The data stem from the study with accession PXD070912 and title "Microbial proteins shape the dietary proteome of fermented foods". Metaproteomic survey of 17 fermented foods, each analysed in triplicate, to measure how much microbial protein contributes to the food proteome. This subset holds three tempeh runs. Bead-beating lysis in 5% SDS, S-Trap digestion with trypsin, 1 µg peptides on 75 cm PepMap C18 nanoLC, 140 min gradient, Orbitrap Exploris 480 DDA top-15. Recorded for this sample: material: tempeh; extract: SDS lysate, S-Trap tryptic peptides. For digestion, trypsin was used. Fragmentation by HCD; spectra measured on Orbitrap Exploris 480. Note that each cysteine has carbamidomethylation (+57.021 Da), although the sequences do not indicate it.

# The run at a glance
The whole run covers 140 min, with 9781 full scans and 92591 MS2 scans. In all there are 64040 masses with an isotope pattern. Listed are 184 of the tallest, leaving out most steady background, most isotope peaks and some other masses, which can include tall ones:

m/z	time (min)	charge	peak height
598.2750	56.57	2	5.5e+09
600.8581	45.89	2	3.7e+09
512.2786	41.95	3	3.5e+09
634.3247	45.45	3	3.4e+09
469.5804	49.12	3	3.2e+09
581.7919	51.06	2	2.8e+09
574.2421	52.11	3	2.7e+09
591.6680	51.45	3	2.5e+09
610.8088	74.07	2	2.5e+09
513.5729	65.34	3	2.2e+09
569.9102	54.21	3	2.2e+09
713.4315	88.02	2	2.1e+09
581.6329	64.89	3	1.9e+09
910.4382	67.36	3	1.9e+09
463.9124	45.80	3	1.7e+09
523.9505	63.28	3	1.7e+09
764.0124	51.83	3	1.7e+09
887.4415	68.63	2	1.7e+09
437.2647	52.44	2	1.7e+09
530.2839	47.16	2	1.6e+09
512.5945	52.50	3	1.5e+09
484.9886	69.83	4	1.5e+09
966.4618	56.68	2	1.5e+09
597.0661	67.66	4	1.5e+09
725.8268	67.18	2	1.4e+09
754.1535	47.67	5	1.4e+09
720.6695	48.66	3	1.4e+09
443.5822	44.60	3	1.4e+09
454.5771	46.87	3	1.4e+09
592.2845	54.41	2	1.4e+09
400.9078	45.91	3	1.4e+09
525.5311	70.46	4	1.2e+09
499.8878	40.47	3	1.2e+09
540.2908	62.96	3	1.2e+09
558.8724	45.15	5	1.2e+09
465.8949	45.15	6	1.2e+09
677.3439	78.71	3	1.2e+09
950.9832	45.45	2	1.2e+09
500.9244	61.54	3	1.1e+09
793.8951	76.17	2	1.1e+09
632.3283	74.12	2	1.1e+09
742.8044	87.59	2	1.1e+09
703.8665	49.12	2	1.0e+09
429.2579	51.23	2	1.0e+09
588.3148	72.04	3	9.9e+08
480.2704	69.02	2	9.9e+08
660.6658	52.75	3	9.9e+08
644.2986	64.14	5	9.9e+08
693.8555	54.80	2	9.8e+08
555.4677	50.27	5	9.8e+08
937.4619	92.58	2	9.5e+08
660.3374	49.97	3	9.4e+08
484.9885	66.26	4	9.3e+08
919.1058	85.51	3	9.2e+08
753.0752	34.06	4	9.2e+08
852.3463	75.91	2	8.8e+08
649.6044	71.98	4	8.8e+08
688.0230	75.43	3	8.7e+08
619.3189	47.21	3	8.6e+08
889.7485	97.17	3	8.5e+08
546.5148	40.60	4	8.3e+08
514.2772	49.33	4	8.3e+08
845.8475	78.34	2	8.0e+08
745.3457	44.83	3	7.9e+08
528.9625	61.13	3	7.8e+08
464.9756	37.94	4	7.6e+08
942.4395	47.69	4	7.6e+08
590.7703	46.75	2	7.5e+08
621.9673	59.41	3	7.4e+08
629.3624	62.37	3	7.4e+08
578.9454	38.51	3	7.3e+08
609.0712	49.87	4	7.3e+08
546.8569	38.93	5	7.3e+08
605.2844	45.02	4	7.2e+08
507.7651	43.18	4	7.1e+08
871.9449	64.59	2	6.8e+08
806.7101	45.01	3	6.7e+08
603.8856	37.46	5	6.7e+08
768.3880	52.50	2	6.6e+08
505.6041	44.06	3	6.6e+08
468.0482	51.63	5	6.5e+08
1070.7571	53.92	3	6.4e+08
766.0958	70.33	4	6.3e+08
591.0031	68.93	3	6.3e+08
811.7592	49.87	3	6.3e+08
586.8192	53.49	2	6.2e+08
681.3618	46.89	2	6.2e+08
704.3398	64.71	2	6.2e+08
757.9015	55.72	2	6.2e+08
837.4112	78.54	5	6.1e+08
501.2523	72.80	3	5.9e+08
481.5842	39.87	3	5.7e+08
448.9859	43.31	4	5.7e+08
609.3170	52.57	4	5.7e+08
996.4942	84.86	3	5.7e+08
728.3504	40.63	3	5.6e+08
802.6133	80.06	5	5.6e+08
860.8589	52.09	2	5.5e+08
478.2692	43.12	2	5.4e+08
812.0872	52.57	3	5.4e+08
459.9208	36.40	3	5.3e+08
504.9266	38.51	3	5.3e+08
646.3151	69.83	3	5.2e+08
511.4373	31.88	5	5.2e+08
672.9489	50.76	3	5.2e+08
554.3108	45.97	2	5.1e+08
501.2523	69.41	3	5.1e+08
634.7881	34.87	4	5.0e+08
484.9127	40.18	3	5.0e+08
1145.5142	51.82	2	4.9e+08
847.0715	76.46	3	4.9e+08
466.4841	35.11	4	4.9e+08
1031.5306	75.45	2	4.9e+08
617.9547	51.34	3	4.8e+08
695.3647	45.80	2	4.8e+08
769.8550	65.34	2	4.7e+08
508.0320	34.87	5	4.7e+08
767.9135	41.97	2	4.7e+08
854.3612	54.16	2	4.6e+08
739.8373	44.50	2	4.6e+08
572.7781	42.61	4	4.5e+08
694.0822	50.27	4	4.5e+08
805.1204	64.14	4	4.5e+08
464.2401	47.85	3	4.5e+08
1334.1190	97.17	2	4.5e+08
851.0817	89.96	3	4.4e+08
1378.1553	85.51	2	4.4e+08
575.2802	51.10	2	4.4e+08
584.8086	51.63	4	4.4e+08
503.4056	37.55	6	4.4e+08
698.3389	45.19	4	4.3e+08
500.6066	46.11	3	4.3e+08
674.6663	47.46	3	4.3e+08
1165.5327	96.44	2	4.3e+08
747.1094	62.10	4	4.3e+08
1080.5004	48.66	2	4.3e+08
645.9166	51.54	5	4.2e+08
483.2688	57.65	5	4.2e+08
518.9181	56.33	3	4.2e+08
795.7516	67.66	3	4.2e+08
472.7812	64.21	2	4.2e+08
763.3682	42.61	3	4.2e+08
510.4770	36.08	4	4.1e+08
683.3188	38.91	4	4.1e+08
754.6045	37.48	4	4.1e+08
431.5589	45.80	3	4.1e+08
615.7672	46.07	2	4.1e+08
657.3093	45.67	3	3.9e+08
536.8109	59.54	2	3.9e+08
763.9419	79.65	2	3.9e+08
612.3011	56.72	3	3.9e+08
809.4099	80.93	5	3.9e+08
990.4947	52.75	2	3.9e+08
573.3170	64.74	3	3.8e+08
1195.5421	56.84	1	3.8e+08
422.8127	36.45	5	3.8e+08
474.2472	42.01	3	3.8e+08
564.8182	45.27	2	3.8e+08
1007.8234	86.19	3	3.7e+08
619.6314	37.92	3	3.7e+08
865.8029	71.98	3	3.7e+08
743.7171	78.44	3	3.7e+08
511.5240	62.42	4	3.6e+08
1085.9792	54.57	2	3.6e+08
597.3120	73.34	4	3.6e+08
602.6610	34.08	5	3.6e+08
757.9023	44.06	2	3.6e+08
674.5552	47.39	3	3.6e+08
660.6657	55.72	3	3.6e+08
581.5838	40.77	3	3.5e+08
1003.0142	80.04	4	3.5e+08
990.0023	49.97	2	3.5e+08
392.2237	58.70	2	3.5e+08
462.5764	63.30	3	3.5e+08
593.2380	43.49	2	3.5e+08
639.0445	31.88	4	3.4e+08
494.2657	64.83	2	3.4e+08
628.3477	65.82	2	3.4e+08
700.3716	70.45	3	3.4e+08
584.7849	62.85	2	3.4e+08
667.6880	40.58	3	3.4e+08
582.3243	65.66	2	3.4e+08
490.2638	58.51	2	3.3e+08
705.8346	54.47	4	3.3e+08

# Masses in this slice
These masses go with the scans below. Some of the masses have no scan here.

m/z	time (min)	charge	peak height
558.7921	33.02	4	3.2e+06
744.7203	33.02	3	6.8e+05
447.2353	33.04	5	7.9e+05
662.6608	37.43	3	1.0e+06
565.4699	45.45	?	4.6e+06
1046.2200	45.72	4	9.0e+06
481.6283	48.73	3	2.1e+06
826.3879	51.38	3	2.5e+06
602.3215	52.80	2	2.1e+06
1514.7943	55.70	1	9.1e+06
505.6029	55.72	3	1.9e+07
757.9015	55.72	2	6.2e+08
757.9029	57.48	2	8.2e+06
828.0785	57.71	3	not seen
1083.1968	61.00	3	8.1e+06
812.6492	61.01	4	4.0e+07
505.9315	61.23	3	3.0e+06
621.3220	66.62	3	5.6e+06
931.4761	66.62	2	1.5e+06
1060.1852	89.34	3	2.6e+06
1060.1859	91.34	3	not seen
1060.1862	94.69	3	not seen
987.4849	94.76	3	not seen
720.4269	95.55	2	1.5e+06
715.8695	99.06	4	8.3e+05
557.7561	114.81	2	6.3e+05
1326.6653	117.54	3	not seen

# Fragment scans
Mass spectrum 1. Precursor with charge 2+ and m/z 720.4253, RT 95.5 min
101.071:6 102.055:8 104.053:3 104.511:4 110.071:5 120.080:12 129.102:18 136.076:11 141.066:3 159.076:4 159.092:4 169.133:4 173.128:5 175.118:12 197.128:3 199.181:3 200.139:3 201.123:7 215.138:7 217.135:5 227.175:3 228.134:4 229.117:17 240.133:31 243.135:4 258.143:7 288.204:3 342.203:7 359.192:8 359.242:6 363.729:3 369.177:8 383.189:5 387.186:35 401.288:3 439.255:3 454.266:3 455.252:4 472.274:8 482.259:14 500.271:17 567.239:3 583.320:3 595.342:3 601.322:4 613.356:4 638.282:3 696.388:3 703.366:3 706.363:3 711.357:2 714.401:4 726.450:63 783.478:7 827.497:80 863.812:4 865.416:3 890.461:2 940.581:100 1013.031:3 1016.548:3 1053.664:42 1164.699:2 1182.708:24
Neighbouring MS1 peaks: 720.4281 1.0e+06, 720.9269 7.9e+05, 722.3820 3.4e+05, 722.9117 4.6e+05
Peptide: GTVEIITPVELIR
Confidence in the match: 0.99
Peak assignments: 102.055 imm(E), 141.066 b2-H2O, 159.076 b2, 169.133 int(PV-CO), 173.128 int(TV-CO), 175.118 y1, 197.128 int(PV), 199.181 int(II-CO), 201.123 int(TV), 215.138 int(IT), 227.175 int(II), 229.117 int(VE), 240.133 b3-H2O, 243.135 int(EI), 258.143 b3, 288.204 y2, 342.203 int(VEI), 359.192 a4, 363.729 y6^2+, 369.177 b4-H2O, 387.186 b4, 401.288 y3, 439.255 int(PVEL), 472.274 a5, 482.259 b5-H2O, 500.271 b5, 595.342 b6-H2O, 613.356 b6, 696.388 b7-H2O, 714.401 b7, 726.450 y6, 827.497 y7, 940.581 y8, 1053.664 y9, 1164.699 y10-H2O, 1182.708 y10

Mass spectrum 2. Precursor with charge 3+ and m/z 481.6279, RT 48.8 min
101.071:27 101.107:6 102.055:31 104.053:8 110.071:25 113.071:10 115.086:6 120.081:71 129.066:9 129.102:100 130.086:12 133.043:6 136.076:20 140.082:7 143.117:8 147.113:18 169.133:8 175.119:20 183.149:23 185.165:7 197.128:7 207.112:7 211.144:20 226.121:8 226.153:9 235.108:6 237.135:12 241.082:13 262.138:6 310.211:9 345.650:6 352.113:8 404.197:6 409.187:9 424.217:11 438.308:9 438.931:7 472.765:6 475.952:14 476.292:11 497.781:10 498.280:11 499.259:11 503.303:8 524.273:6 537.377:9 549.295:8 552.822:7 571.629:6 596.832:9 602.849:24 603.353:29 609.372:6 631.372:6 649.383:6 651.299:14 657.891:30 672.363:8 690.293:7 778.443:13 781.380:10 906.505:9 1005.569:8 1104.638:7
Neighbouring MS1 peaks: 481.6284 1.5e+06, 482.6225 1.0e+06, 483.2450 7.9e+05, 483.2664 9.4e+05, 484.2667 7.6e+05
Peptide: KPLVVQFQKLDK
Confidence in the match: 0.99
Peak assignments: 101.071 imm(Q), 101.107 a1, 120.081 imm(F), 129.102 y1-H2O, 130.086 y1-NH3, 147.113 y1, 211.144 b4-NH3^2+, 226.153 b2, 262.138 y2, 310.211 int(PLV), 438.308 b4, 438.931 y11^3+, 475.952 precursor-NH3^3+, 537.377 b5, 552.822 y9^2+, 609.372 y10^2+, 631.372 y5, 649.383 y11-NH3^2+, 657.891 y11^2+, 778.443 y6, 906.505 y7, 1005.569 y8, 1104.638 y9

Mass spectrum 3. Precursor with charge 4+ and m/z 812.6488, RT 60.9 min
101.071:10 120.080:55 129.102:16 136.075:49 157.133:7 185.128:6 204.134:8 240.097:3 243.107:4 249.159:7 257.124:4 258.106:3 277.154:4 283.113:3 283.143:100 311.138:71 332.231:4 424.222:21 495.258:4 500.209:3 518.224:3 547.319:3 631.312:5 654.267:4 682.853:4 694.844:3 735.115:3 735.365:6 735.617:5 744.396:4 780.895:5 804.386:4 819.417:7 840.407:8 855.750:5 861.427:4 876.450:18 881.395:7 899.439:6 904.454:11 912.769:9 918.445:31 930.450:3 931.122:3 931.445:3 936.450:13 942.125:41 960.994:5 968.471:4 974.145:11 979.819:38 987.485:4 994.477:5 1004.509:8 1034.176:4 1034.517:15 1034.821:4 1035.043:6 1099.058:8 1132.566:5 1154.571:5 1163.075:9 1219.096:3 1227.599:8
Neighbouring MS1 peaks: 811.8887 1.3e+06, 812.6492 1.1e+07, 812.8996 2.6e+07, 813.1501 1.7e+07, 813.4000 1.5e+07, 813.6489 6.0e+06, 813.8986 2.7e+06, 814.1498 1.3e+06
Peptide: FYLAGNQEQEFLKYQQQQQGGSQSQKGK
Confidence in the match: 0.99
Peak assignments: 101.071 imm(Q), 120.080 imm(F), 129.102 y1-H2O, 136.075 imm(Y), 157.133 int(LA-CO), 185.128 int(LA), 204.134 y2, 240.097 int(QE-H2O), 243.107 int(NQ), 249.159 int(YL-CO), 257.124 int(QQ), 258.106 int(QE), 277.154 int(YL), 283.143 a2, 311.138 b2, 332.231 y3, 424.222 b3, 495.258 b4, 500.209 int(NQEQ), 547.319 y5, 694.844 y13^2+, 735.115 y26^4+, 735.365 y26^4+ M+1, 735.617 y26^4+ M+2, 744.396 y7-H2O, 840.407 y15^2+, 861.427 y22^3+, 876.450 y9, 899.439 y23^3+, 904.454 y16^2+, 918.445 y24^3+, 930.450 b15^2+, 942.125 y25^3+, 960.994 y17^2+, 979.819 y26^3+, 987.485 y10-NH3, 994.477 b16^2+, 1004.509 y10, 1034.176 y27^3+, 1099.058 y19^2+, 1132.566 y11, 1154.571 y20-NH3^2+, 1163.075 y20^2+, 1219.096 y21-NH3^2+, 1227.599 y21^2+
Likely co-fragmented peptide: MEKELINLATM(+15.99)CR (2+, m/z 812.90): 518.224 b4, 631.312 b5, 654.267 y5, 881.395 y7

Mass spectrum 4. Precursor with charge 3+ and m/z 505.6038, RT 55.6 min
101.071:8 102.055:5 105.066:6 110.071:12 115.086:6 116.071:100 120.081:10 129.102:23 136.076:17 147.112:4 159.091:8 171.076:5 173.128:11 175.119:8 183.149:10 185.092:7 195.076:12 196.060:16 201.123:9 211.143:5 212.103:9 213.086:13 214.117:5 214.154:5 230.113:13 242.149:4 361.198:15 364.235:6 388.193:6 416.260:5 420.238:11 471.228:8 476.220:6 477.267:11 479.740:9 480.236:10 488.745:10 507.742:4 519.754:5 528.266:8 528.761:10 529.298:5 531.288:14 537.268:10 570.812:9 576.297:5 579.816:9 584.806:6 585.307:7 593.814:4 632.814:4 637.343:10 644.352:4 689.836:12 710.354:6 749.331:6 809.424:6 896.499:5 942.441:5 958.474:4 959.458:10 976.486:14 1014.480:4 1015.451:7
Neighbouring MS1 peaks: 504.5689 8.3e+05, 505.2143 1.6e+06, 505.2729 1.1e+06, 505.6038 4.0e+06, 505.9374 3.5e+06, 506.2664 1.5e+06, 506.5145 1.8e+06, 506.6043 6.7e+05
Peptide: QLKYQGNSGPLVNP
Confidence in the match: 0.90
Peak assignments: 101.071 a1, 116.071 y1, 136.076 imm(Y), 183.149 int(PL-CO), 211.143 int(PL), 212.103 y2-H2O, 213.086 y2-NH3, 214.117 int(VN), 214.154 a2, 230.113 y2, 242.149 b2, 479.740 b9-H2O^2+, 480.236 b9-NH3^2+, 488.745 b9^2+, 528.266 b10-H2O^2+, 528.761 b10-NH3^2+, 537.268 b10^2+, 584.806 b11-H2O^2+, 585.307 b11-H2O^2+ M+1, 593.814 b11^2+, 958.474 b9-H2O, 959.458 b9-NH3, 976.486 b9

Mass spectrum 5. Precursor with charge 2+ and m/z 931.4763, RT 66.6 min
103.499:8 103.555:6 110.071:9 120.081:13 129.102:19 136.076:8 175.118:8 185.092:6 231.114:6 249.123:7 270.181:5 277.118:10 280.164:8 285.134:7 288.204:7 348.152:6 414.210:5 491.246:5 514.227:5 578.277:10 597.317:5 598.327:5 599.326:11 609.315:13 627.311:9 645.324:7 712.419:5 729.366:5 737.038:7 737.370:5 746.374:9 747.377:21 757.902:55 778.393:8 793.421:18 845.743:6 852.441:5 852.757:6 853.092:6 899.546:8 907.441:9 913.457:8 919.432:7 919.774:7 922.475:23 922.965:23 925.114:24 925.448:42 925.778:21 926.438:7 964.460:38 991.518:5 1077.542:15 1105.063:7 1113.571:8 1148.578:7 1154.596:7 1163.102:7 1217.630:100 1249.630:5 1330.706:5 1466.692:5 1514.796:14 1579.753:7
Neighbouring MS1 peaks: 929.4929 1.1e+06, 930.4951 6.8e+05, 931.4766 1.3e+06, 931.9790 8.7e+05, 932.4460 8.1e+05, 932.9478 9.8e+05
Peptide: EFAPSIPEKNISCLTR
Confidence in the match: 0.99
Peak assignments: 120.081 imm(F), 175.118 y1, 185.092 int(PS), 249.123 a2, 277.118 b2, 348.152 b3, 491.246 b9-H2O^2+, 514.227 b5-H2O, 609.315 y10^2+, 627.311 b6-H2O, 645.324 b6, 757.902 y13^2+, 793.421 y14^2+, 922.475 precursor-H2O^2+, 922.965 precursor-NH3^2+, 991.518 y8, 1113.571 b10, 1217.630 y10, 1330.706 y11, 1514.796 y13
Likely co-fragmented peptide: QYAQKPKPSEGNPQKEGTGSIVFTAIGETVSSAGEK (4+, m/z 930.97): 578.277 y6, 778.393 y8, 964.460 y10, 1077.542 y11, 1148.578 y12, 1249.630 y13

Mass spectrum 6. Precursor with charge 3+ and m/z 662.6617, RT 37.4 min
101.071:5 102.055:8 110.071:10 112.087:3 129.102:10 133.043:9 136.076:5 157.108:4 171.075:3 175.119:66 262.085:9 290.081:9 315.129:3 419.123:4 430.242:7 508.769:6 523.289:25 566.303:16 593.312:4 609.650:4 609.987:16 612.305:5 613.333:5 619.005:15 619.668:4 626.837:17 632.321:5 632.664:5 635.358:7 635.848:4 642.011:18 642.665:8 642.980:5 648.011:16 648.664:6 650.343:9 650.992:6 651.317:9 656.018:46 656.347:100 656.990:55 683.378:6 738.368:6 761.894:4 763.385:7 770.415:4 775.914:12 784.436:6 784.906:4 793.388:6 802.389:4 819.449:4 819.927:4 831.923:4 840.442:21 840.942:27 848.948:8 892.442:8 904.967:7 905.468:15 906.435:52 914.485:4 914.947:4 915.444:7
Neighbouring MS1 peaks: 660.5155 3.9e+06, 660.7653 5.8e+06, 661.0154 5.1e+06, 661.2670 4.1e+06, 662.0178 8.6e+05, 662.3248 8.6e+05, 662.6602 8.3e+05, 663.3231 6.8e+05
Peptide: CEEGQIPRPRPQHPER
Confidence in the match: 0.75
Peak assignments: 101.071 imm(Q), 102.055 imm(E), 110.071 imm(H), 112.087 imm(R-NH3), 133.043 a1, 157.108 y1-H2O, 175.119 y1, 262.085 a2, 290.081 b2, 315.129 int(EGQ), 419.123 b3, 508.769 y8^2+, 523.289 y13^3+, 566.303 y14^3+, 612.305 b10^2+, 626.837 y10-NH3^2+, 635.358 y10^2+, 656.990 precursor-NH3^3+, 683.378 y11-NH3^2+, 763.385 y6, 775.914 y13-NH3^2+, 784.436 y13^2+, 793.388 b13^2+, 840.442 y14-NH3^2+, 840.942 y14-NH3^2+ M+1, 848.948 y14^2+, 904.967 y15-NH3^2+, 905.468 y15-NH3^2+ M+1, 906.435 b15^2+

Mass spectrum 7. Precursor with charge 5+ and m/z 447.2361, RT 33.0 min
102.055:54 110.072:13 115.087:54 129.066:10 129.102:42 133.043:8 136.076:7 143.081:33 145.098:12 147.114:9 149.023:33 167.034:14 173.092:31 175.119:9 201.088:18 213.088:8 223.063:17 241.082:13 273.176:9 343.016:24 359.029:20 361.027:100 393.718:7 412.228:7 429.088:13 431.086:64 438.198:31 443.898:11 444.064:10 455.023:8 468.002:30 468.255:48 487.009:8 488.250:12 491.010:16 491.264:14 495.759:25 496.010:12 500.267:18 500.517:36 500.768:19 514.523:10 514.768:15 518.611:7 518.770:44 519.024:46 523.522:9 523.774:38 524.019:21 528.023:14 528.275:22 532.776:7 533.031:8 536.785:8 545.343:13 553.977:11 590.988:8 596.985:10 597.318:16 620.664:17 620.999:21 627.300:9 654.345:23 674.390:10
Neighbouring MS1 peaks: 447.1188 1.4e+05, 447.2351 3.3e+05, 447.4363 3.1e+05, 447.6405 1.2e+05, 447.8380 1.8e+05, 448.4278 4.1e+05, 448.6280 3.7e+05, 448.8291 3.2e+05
Peptide: AAETAEAAKNKTAETAEAAKQK
Confidence in the match: 0.90
Peak assignments: 102.055 imm(E), 115.087 a2, 129.102 y1-H2O, 143.081 b2, 147.114 y1, 273.176 y5^2+, 488.250 y9^2+, 514.768 y10-H2O^2+, 523.774 y10^2+, 545.343 y5, 553.977 y16^3+, 596.985 y17^3+, 597.318 y17^3+ M+1, 620.664 y18^3+, 620.999 y18^3+ M+1, 654.345 y19^3+, 674.390 y6

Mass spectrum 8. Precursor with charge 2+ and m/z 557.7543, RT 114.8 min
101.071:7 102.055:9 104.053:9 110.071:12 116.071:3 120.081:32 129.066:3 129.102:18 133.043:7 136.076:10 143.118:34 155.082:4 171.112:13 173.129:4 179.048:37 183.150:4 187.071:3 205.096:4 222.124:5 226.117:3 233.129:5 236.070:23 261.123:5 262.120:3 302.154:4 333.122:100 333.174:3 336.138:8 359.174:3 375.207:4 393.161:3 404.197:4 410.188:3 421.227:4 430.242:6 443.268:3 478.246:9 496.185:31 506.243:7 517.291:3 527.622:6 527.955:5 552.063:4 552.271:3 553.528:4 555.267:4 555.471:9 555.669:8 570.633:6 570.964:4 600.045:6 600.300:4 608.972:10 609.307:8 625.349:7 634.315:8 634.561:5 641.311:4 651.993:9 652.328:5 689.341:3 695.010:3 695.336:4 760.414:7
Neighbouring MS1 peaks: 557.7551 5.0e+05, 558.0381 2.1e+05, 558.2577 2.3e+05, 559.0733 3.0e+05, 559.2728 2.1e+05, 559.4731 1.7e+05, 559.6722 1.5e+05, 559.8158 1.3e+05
Peptide: GIFGMIYPGC
Confidence in the match: 0.99
Peak assignments: 104.053 imm(M), 120.081 imm(F), 133.043 imm(C(cam)), 136.076 imm(Y), 143.118 a2, 155.082 int(PG), 171.112 b2, 179.048 y1, 205.096 int(FG), 233.129 int(YP-CO), 236.070 y2, 261.123 int(YP), 302.154 int(GMI), 333.122 y3, 336.138 int(FGM), 478.246 a5, 496.185 y4, 506.243 b5

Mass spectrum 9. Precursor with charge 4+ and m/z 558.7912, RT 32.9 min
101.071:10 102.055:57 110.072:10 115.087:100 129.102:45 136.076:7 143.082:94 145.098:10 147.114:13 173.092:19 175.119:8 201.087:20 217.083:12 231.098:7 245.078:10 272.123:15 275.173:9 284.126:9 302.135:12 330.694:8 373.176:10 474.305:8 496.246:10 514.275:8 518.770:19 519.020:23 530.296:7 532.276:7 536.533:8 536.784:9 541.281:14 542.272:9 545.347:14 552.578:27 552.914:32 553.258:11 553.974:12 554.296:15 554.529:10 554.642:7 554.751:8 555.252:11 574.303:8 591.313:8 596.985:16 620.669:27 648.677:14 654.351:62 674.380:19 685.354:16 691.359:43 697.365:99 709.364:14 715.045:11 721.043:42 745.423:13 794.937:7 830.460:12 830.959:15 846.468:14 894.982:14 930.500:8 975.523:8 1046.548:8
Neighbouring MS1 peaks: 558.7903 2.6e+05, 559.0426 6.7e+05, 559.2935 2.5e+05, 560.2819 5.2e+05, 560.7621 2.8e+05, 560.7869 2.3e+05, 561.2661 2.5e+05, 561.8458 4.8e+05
Same neutral mass as scan 7, in a different charge state and at about the same time. Recurring here: that scan's b2, y1, y5, y6, y16^3+, y17^3+, y18^3+ and y19^3+.
Peptide: AAETAEAAKNKTAETAEAAKQK
Confidence in the match: 0.99
Peak assignments: 101.071 imm(Q), 102.055 imm(E), 115.087 a2, 129.102 y1-H2O, 143.082 b2, 145.098 int(TA-CO), 147.114 y1, 173.092 int(TA), 201.087 int(AE), 231.098 int(ET), 272.123 b3, 275.173 y2, 284.126 int(AET-H2O), 302.135 int(AET), 373.176 b4, 474.305 y4, 530.296 y15^3+, 545.347 y5, 553.974 y16^3+, 554.296 precursor-H2O^4+, 554.529 precursor-NH3^4+, 574.303 y11^2+, 596.985 y17^3+, 620.669 y18^3+, 654.351 y19^3+, 674.380 y6, 697.365 y20^3+, 721.043 y21^3+, 745.423 y7, 794.937 y15^2+, 830.460 y16^2+, 830.959 y16^2+ M+1, 846.468 y8, 894.982 y17^2+, 930.500 y18^2+, 975.523 y9, 1046.548 y10

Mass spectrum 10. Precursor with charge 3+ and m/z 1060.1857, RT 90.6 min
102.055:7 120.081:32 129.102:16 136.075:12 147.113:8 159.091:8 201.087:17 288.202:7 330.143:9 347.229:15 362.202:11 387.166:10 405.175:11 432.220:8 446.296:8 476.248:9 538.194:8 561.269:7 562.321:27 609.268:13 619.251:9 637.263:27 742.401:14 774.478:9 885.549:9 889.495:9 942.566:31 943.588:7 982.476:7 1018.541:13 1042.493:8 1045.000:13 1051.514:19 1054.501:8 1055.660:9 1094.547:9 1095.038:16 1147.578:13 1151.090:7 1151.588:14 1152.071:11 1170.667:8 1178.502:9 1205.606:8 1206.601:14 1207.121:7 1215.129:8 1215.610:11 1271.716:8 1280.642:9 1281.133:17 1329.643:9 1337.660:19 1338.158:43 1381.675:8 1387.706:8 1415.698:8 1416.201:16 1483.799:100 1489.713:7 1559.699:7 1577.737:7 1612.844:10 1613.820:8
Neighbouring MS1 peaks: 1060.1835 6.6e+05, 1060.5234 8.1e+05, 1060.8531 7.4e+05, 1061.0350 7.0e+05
Peptide: EAFGVNMQIVRNLQ(+0.98)GENEEEDSGAIVTVK via the M+1 peak
Confidence in the match: 0.50
Could also be: EAFGVNMQ(+0.98)IVRNLQGEN(+0.98)EEEDSGAIVTVK, 0.10; EAFGVNMQIVRN(+0.98)LQGEN(+0.98)EEEDSGAIVTVK, 0.05; EAFGVN(+0.98)MQIVRNLQGEN(+0.98)EEEDSGAIVTVK, 0.05
Peak assignments, taking the likeliest candidate: 102.055 a1, 120.081 imm(F), 129.102 y1-H2O, 147.113 y1, 201.087 b2, 330.143 b3-H2O, 347.229 y3, 387.166 b4-H2O, 405.175 b4, 446.296 y4, 774.478 y8, 889.495 y9, 1018.541 y10, 1045.000 y19^2+, 1094.547 y20^2+, 1147.578 y11, 1151.090 y21^2+, 1151.588 y21^2+ M+1, 1206.601 y22-NH3^2+, 1215.129 y22^2+, 1280.642 y23^2+, 1281.133 y23^2+ M+1, 1337.660 y24^2+, 1338.158 y24^2+ M+1, 1415.698 y26^2+, 1416.201 y26^2+ M+1, 1559.699 y15-NH3

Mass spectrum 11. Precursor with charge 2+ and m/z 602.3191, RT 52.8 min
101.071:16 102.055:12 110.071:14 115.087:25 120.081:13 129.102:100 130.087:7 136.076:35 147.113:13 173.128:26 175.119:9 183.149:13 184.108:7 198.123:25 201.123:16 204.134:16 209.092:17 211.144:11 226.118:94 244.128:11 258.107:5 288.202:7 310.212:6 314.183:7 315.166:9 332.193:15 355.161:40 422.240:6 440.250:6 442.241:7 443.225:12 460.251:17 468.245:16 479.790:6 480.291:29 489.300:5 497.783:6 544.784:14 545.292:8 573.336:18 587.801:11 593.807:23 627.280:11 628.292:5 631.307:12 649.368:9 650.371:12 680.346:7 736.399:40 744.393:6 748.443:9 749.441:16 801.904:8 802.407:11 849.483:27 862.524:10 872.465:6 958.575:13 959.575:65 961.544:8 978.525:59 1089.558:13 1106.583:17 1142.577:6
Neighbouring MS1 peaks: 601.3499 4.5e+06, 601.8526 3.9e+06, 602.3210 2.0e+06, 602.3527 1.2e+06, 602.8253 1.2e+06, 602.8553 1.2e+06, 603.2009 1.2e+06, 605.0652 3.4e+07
Peptide: PQEIYIQQGK
Confidence in the match: 0.99
Peak assignments: 101.071 imm(Q), 102.055 imm(E), 129.102 y1-H2O, 130.087 y1-NH3, 136.076 imm(Y), 147.113 y1, 198.123 a2, 204.134 y2, 209.092 b2-NH3, 226.118 b2, 258.107 int(QE), 314.183 y3-H2O, 315.166 y3-NH3, 332.193 y3, 355.161 b3, 440.250 a4, 442.241 y4-H2O, 443.225 y4-NH3, 460.251 y4, 468.245 b4, 573.336 y5, 593.807 precursor-NH3^2+, 631.307 b5, 736.399 y6, 744.393 b6, 849.483 y7, 978.525 y8, 1089.558 y9-NH3, 1106.583 y9

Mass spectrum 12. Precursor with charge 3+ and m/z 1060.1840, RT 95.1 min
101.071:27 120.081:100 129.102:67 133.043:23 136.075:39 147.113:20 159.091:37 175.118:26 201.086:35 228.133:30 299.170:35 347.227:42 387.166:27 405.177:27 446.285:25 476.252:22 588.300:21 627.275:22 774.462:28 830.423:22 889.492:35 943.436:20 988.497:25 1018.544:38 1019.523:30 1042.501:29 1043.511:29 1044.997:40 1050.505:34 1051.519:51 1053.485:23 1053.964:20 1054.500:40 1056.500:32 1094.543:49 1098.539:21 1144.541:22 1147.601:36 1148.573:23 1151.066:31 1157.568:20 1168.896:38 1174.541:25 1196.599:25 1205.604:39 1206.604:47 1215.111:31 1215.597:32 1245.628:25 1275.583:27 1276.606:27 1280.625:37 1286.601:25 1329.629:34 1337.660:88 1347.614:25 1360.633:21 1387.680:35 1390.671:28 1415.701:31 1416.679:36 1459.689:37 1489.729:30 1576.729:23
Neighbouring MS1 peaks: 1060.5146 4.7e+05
Peptide: EAFGVNMQIVRNLQ(+0.98)GENEEEDSGAIVTVK via the M+1 peak
Confidence in the match: 0.85
Peak assignments: 101.071 imm(Q), 120.081 imm(F), 129.102 y1-H2O, 147.113 y1, 201.086 b2, 228.133 int(NL), 347.227 y3, 387.166 b4-H2O, 405.177 b4, 774.462 y8, 889.492 y9, 1018.544 y10, 1044.997 y19^2+, 1094.543 y20^2+, 1147.601 y11, 1151.066 y21^2+, 1206.604 y22-NH3^2+, 1215.111 y22^2+, 1245.628 b11, 1276.606 y12, 1280.625 y23^2+, 1337.660 y24^2+, 1390.671 y13, 1415.701 y26^2+, 1576.729 y15

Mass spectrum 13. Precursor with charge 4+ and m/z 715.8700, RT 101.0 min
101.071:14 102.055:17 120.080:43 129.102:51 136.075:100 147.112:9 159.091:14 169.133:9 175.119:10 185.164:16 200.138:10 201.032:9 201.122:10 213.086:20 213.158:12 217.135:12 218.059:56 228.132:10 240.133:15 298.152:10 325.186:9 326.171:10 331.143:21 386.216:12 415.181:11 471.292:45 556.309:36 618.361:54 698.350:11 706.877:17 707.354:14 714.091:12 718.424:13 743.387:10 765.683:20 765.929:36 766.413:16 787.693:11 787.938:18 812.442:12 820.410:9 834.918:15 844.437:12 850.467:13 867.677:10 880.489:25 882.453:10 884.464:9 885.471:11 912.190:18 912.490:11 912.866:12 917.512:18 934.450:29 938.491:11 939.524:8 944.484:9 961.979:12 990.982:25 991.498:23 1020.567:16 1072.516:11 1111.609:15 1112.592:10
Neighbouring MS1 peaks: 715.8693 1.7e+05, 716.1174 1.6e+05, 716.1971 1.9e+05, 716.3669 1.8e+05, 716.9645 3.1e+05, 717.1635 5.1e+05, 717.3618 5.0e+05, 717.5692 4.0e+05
Peptide: WKAPLIDNPDFKDDPDLYVFPNLK
Confidence in the match: 0.90
Peak assignments: 120.080 imm(F), 129.102 y1-H2O, 136.075 imm(Y), 147.112 y1, 159.091 imm(W), 298.152 b2-NH3, 325.186 int(PNL), 326.171 int(PDL), 386.216 b3, 471.292 y4, 618.361 y5, 880.489 y7, 934.450 b16^2+, 938.491 b8, 961.979 y16^2+, 990.982 b17^2+, 1072.516 b18^2+

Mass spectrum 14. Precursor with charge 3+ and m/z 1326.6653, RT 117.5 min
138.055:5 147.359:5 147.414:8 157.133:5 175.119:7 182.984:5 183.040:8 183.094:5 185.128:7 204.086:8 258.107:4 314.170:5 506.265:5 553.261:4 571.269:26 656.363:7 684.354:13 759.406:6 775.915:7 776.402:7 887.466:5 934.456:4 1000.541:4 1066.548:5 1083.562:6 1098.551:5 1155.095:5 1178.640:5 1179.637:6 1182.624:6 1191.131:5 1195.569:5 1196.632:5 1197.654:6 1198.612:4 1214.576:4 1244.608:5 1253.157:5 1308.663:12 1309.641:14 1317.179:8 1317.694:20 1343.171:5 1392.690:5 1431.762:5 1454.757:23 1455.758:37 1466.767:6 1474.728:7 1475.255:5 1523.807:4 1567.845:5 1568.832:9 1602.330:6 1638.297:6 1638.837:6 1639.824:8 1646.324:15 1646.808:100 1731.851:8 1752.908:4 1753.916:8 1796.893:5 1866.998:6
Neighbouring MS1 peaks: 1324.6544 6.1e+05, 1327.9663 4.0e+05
Peptide: AIEAEGIPFTYVSSN(+0.98)FFAGYFLPNLSQPGATAAPRDR via the M+2 peak
Confidence in the match: 0.70
Could also be: AIEAEGIPFTYVSSNFFAGYFLPN(+0.98)LSQPGATAAPRDR via the M+2 peak, 0.15
Peak assignments, taking the likeliest candidate: 157.133 a2, 175.119 y1, 185.128 b2, 258.107 int(AEG), 314.170 b3, 506.265 y10^2+, 553.261 b6-H2O, 571.269 b6, 656.363 a7, 684.354 b7, 775.915 y15^2+, 1198.612 y22^2+, 1343.171 y25^2+, 1392.690 y26^2+, 1638.297 y30-NH3^2+, 1646.808 y30^2+, 1731.851 y32^2+

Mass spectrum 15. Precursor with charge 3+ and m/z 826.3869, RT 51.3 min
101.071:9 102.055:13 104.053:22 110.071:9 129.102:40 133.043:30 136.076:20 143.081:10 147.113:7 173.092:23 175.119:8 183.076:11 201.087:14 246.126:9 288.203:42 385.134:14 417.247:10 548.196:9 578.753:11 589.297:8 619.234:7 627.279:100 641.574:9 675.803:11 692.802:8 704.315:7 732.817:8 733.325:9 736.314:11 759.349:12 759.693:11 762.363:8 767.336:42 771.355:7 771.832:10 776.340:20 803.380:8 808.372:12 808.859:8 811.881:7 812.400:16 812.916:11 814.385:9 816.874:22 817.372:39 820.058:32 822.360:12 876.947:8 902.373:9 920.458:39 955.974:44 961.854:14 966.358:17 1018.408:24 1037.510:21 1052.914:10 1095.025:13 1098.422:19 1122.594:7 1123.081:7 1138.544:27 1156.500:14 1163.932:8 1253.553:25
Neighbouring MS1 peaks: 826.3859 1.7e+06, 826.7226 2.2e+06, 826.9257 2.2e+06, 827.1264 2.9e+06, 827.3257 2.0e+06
Peptide: EASDYASETAQKTKDYVGDAAQK via the M+1 peak
Confidence in the match: 0.90
Peak assignments: 101.071 imm(Q), 102.055 a1, 129.102 y1-H2O, 136.076 imm(Y), 147.113 y1, 173.092 a2, 183.076 b2-H2O, 201.087 b2, 385.134 b4-H2O, 417.247 y4, 548.196 b5-H2O, 589.297 y6, 619.234 b6-H2O, 820.058 precursor-H2O^3+, 876.947 y16^2+, 920.458 y17^2+, 955.974 y18^2+, 1037.510 y19^2+, 1095.025 y20^2+, 1138.544 y21^2+

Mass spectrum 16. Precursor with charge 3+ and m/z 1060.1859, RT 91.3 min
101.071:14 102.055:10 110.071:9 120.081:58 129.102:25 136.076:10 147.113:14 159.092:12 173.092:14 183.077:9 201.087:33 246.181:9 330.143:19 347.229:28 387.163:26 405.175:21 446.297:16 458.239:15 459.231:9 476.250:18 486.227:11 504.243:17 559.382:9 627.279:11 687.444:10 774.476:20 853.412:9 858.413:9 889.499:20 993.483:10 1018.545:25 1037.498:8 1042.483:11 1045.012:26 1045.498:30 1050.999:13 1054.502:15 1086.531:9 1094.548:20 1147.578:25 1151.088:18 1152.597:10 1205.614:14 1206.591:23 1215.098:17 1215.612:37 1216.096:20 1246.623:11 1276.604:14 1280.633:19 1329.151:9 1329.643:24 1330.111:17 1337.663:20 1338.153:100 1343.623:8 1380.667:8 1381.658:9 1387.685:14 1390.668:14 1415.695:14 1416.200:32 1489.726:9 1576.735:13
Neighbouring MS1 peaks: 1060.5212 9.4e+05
Peptide: EAFGVN(+0.98)MQIVRN(+0.98)LQGENEEEDSGAIVTVK
Confidence in the match: 0.50
Could also be: EAFGVNMQIVRN(+0.98)LQGENEEEDSGAIVTVK via the M+1 peak, 0.20; EAFGVN(+0.98)MQIVRNLQ(+0.98)GENEEEDSGAIVTVK, 0.15; EAFGVNMQ(+0.98)IVRN(+0.98)LQGENEEEDSGAIVTVK, 0.05
Peak assignments, taking the likeliest candidate: 101.071 imm(Q), 102.055 a1, 120.081 imm(F), 129.102 y1-H2O, 147.113 y1, 173.092 a2, 183.077 b2-H2O, 201.087 b2, 246.181 y2, 330.143 b3-H2O, 347.229 y3, 387.163 b4-H2O, 405.175 b4, 446.297 y4, 476.250 a5, 486.227 b5-H2O, 504.243 b5, 559.382 y5, 687.444 y7, 774.476 y8, 889.499 y9, 993.483 y27^3+, 1018.545 y10, 1045.012 y19^2+, 1054.502 precursor-NH3^3+, 1094.548 y20^2+, 1147.578 y11, 1151.088 y21^2+, 1206.591 y22-NH3^2+, 1215.098 y22^2+, 1246.623 b11, 1280.633 y23^2+, 1329.151 y24-H2O^2+, 1329.643 y24-NH3^2+, 1338.153 y24^2+, 1343.623 b12-H2O, 1387.685 y25^2+, 1390.668 y13, 1416.200 y26^2+, 1489.726 y27^2+, 1576.735 y15

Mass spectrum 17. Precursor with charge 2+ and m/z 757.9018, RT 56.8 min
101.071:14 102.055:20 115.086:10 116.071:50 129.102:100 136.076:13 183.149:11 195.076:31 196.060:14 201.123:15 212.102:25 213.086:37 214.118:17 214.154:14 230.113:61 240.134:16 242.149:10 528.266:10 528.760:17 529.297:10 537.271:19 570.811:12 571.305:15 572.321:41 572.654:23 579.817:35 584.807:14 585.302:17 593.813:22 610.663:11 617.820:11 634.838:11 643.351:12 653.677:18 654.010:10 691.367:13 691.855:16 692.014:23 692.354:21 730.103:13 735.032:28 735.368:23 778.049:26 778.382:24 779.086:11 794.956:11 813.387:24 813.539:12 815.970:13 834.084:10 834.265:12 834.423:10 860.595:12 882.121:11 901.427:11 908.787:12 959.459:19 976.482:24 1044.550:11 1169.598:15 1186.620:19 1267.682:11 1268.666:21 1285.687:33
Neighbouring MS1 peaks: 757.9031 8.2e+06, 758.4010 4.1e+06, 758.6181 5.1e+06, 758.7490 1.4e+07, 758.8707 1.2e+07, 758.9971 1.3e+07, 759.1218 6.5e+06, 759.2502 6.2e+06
Same neutral mass as scan 4, in a different charge state. The peaks in common include scan 4's b2, b9, b10^2+, b11^2+, y1 and y2.
Peptide: QLKYQGNSGPLVNP
Confidence in the match: 0.90
Peak assignments: 101.071 a1, 116.071 y1, 136.076 imm(Y), 212.102 y2-H2O, 213.086 y2-NH3, 214.154 a2, 230.113 y2, 242.149 b2, 528.266 b10-H2O^2+, 528.760 b10-NH3^2+, 537.271 b10^2+, 584.807 b11-H2O^2+, 585.302 b11-NH3^2+, 593.813 b11^2+, 634.838 b12-NH3^2+, 643.351 b12^2+, 691.367 b13-H2O^2+, 691.855 b13-NH3^2+, 692.354 b13-NH3^2+ M+1, 959.459 b9-NH3, 976.482 b9, 1169.598 b11-NH3, 1186.620 b11, 1267.682 b12-H2O, 1268.666 b12-NH3, 1285.687 b12

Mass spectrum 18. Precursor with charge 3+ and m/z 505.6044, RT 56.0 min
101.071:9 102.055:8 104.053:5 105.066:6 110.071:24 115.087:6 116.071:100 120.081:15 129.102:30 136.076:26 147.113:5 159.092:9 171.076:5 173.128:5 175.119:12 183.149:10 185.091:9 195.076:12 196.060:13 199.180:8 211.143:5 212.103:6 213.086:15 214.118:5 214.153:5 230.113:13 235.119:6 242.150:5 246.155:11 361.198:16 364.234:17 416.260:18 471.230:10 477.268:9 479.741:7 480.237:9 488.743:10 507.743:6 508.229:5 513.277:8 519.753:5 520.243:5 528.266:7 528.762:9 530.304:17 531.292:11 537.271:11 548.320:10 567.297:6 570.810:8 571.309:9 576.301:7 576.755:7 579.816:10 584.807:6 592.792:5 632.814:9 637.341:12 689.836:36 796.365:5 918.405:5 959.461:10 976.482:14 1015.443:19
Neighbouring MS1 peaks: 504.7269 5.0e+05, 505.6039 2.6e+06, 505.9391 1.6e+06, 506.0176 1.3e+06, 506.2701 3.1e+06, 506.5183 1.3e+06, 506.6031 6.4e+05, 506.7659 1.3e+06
The same precursor as scan 4 and at about the same time. Shared peaks include that scan's b2, b9, b9^2+, b10^2+, y1 and y2.
Peptide: QLKYQGNSGPLVNP
Confidence in the match: 0.90
Peak assignments: 101.071 a1, 116.071 y1, 136.076 imm(Y), 212.103 y2-H2O, 213.086 y2-NH3, 214.153 a2, 230.113 y2, 242.150 b2, 479.741 b9-H2O^2+, 480.237 b9-NH3^2+, 488.743 b9^2+, 528.266 b10-H2O^2+, 528.762 b10-NH3^2+, 537.271 b10^2+, 584.807 b11-H2O^2+, 959.461 b9-NH3, 976.482 b9

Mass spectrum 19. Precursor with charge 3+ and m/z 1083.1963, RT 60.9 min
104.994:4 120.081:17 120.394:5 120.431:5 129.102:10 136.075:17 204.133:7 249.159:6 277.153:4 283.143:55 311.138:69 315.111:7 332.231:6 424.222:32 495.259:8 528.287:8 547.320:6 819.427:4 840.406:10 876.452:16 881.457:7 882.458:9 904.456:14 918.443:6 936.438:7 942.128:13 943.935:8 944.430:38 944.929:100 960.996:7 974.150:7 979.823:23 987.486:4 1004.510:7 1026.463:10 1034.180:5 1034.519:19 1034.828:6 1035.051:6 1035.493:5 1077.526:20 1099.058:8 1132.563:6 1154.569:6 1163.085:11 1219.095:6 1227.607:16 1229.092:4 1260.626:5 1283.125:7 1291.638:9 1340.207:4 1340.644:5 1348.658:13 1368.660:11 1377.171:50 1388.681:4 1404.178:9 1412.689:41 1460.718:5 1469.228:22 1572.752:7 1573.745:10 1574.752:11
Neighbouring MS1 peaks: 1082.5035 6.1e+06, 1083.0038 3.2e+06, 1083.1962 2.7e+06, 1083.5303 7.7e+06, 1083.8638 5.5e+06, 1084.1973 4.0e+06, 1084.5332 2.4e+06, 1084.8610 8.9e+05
The same neutral mass as scan 3, in a different charge state and at about the same time. Shared peaks include scan 3's y15^2+, y16^2+, y17^2+, y19^2+, y20^2+, y21^2+, y25^3+ and y26^3+.
Peptide: FYLAGNQEQEFLKYQQQQQGGSQSQKGK
Confidence in the match: 0.99
Peak assignments: 120.081 imm(F), 129.102 y1-H2O, 136.075 imm(Y), 204.133 y2, 249.159 int(YL-CO), 277.153 int(YL), 283.143 a2, 311.138 b2, 332.231 y3, 424.222 b3, 495.259 b4, 547.320 y5, 819.427 y8, 840.406 y15^2+, 876.452 y9, 904.456 y16^2+, 942.128 y25^3+, 960.996 y17^2+, 979.823 y26^3+, 987.486 y10-NH3, 1004.510 y10, 1034.519 y18^2+, 1077.526 precursor-NH3^3+, 1099.058 y19^2+, 1132.563 y11, 1154.569 y20-NH3^2+, 1163.085 y20^2+, 1219.095 y21-NH3^2+, 1227.607 y21^2+, 1260.626 y12, 1283.125 y22-NH3^2+, 1291.638 y22^2+, 1348.658 y23^2+, 1368.660 y24-NH3^2+, 1377.171 y24^2+, 1388.681 y13, 1404.178 y25-NH3^2+, 1412.689 y25^2+, 1460.718 y26-NH3^2+, 1469.228 y26^2+

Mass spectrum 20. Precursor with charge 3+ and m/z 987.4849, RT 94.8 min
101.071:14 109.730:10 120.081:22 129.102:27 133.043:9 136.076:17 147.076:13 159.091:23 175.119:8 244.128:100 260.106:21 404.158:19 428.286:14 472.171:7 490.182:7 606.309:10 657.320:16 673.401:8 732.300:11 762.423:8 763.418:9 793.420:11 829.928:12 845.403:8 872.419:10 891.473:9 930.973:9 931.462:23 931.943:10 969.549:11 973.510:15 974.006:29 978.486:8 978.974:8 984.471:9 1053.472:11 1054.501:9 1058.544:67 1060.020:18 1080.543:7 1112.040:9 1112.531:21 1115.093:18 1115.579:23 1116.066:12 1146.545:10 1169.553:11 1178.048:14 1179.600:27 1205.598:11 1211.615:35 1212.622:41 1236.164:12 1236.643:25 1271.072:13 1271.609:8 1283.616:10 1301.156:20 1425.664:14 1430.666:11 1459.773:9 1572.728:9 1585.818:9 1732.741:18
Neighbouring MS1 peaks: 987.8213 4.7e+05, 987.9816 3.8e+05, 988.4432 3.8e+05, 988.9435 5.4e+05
Peptide: SGESELEIPIAIRPTSETVMYPYYSK
Confidence in the match: 0.60
Peak assignments: 129.102 y1-H2O, 136.076 imm(Y), 472.171 b5-H2O, 490.182 b5, 657.320 y5, 732.300 b7, 845.403 b8, 1058.544 y18^2+, 1115.093 y19^2+, 1179.600 y20^2+, 1236.164 y21^2+

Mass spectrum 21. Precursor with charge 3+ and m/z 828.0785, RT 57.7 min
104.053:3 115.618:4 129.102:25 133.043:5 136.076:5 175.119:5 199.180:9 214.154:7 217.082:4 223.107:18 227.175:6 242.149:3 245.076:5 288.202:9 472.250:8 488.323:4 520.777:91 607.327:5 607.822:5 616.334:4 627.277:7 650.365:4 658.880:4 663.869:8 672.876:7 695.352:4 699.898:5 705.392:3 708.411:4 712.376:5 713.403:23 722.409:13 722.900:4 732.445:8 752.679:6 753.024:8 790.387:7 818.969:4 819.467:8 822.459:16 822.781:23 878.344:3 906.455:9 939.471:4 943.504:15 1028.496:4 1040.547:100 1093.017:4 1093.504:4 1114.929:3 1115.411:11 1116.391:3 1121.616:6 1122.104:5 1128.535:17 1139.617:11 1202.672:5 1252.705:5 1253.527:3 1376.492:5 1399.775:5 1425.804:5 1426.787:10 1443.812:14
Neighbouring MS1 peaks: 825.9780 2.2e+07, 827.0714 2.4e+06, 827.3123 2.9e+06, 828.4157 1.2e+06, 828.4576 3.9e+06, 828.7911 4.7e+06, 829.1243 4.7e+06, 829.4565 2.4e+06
Peptide: ILAEDEPEKYQSHFSEYIKR
Confidence in the match: 0.90
Peak assignments: 136.076 imm(Y), 175.119 y1, 199.180 a2, 227.175 b2, 708.411 y5, 790.387 y19^3+, 906.455 y14^2+, 1028.496 y16^2+, 1093.017 y17^2+, 1128.535 y18^2+

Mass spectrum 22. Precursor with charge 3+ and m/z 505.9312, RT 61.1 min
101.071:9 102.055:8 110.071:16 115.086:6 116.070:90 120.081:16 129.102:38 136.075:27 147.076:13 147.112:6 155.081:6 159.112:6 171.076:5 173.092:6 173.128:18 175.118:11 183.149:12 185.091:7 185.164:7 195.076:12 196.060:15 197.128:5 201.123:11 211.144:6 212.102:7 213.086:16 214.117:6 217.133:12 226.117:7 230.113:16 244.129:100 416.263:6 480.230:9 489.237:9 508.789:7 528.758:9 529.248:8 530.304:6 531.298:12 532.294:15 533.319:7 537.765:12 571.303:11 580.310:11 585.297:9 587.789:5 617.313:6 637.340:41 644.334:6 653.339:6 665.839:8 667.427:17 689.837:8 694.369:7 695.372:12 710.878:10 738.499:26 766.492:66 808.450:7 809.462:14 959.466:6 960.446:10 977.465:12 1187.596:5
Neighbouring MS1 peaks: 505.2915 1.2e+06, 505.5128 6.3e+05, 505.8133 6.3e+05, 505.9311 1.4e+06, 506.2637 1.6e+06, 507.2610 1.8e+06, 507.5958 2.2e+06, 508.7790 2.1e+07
Relative to scan 18, the neutral mass is about 0.98 Da heavier. Recurring here: that scan's y1 and y2. Moved by the same mass, divided by the ion's charge: scan 18's b9 to 977.465, b9^2+ to 489.237, b10^2+ to 537.765.
Peptide: QLKYQGN(+0.98)SGPLVNP
Confidence in the match: 0.55
Could also be: QLKYQ(+0.98)GNSGPLVNP, 0.20; Q(+0.98)LKYQGNSGPLVNP, 0.10
Peak assignments, taking the likeliest candidate: 101.071 a1, 116.070 y1, 136.075 imm(Y), 212.102 y2-H2O, 213.086 y2-NH3, 230.113 y2, 480.230 b9-H2O^2+, 489.237 b9^2+, 528.758 b10-H2O^2+, 529.248 b10-NH3^2+, 537.765 b10^2+, 585.297 b11-H2O^2+, 644.334 b5-NH3, 694.369 y13^2+, 959.466 b9-H2O, 960.446 b9-NH3, 977.465 b9, 1187.596 b11

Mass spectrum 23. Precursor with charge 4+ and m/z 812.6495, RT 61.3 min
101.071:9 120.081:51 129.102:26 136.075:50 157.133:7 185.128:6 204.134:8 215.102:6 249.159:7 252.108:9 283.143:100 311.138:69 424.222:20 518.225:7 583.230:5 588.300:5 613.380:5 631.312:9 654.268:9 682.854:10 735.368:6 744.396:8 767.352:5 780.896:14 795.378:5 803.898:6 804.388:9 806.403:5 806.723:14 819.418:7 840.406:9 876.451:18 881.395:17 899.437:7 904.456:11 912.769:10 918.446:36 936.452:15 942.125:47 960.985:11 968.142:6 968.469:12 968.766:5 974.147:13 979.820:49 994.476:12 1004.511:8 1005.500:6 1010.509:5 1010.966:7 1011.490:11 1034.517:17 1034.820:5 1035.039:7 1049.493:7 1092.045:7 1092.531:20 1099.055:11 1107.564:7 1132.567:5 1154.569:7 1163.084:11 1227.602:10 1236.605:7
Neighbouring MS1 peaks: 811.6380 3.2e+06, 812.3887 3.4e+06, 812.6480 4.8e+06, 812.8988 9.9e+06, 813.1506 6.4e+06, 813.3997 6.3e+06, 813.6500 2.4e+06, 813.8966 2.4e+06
Same neutral mass as scan 19, in a different charge state and at about the same time. Recurring here: scan 19's y16^2+, y17^2+, y18^2+, y19^2+, y20^2+, y21^2+, y25^3+ and y26^3+.
Peptide: FYLAGNQEQEFLKYQQQQQGGSQSQKGK
Confidence in the match: 0.99
Peak assignments: 101.071 imm(Q), 120.081 imm(F), 129.102 y1-H2O, 136.075 imm(Y), 157.133 int(LA-CO), 185.128 int(LA), 204.134 y2, 283.143 a2, 311.138 b2, 424.222 b3, 744.396 y7-H2O, 840.406 y15^2+, 876.451 y9, 899.437 y23^3+, 904.456 y16^2+, 918.446 y24^3+, 942.125 y25^3+, 960.985 y17^2+, 979.820 y26^3+, 994.476 b16^2+, 1004.511 y10, 1034.517 y18^2+, 1049.493 b17-H2O^2+, 1099.055 y19^2+, 1132.567 y11, 1154.569 y20-NH3^2+, 1163.084 y20^2+, 1227.602 y21^2+
Likely co-fragmented peptide: MEKELINLATM(+15.99)CR (2+, m/z 812.90): 518.225 b4, 583.230 y4, 631.312 b5, 654.268 y5, 767.352 y6, 881.395 y7, 1107.564 y9, 1236.605 y10

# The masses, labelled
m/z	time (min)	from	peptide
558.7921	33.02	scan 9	AAETAEAAKNKTAETAEAAKQK
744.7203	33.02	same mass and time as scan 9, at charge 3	AAETAEAAKNKTAETAEAAKQK
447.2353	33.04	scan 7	AAETAEAAKNKTAETAEAAKQK
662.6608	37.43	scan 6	CEEGQIPRPRPQHPER (uncertain)
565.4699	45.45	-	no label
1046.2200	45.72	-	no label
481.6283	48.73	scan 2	KPLVVQFQKLDK
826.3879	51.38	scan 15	EASDYASETAQKTKDYVGDAAQK via the M+1 peak
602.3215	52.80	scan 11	PQEIYIQQGK
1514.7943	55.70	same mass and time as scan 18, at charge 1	QLKYQGNSGPLVNP
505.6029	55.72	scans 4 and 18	QLKYQGNSGPLVNP
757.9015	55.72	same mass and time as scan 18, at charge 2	QLKYQGNSGPLVNP
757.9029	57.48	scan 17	QLKYQGNSGPLVNP
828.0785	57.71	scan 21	ILAEDEPEKYQSHFSEYIKR
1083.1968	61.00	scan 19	FYLAGNQEQEFLKYQQQQQGGSQSQKGK
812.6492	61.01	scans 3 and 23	FYLAGNQEQEFLKYQQQQQGGSQSQKGK
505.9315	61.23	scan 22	QLKYQGN(+0.98)SGPLVNP (site uncertain)
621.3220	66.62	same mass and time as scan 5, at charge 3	EFAPSIPEKNISCLTR
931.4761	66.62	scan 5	EFAPSIPEKNISCLTR
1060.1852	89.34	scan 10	EAFGVNMQIVRNLQ(+0.98)GENEEEDSGAIVTVK via the M+1 peak (only a guess)
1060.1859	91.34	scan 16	EAFGVN(+0.98)MQIVRN(+0.98)LQGENEEEDSGAIVTVK (modification uncertain)
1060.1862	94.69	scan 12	EAFGVNMQIVRNLQ(+0.98)GENEEEDSGAIVTVK via the M+1 peak
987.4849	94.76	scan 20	SGESELEIPIAIRPTSETVMYPYYSK (uncertain)
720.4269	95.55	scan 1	GTVEIITPVELIR
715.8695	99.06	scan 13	WKAPLIDNPDFKDDPDLYVFPNLK
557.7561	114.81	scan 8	GIFGMIYPGC
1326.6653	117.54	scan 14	AIEAEGIPFTYVSSN(+0.98)FFAGYFLPNLSQPGATAAPRDR via the M+2 peak (uncertain)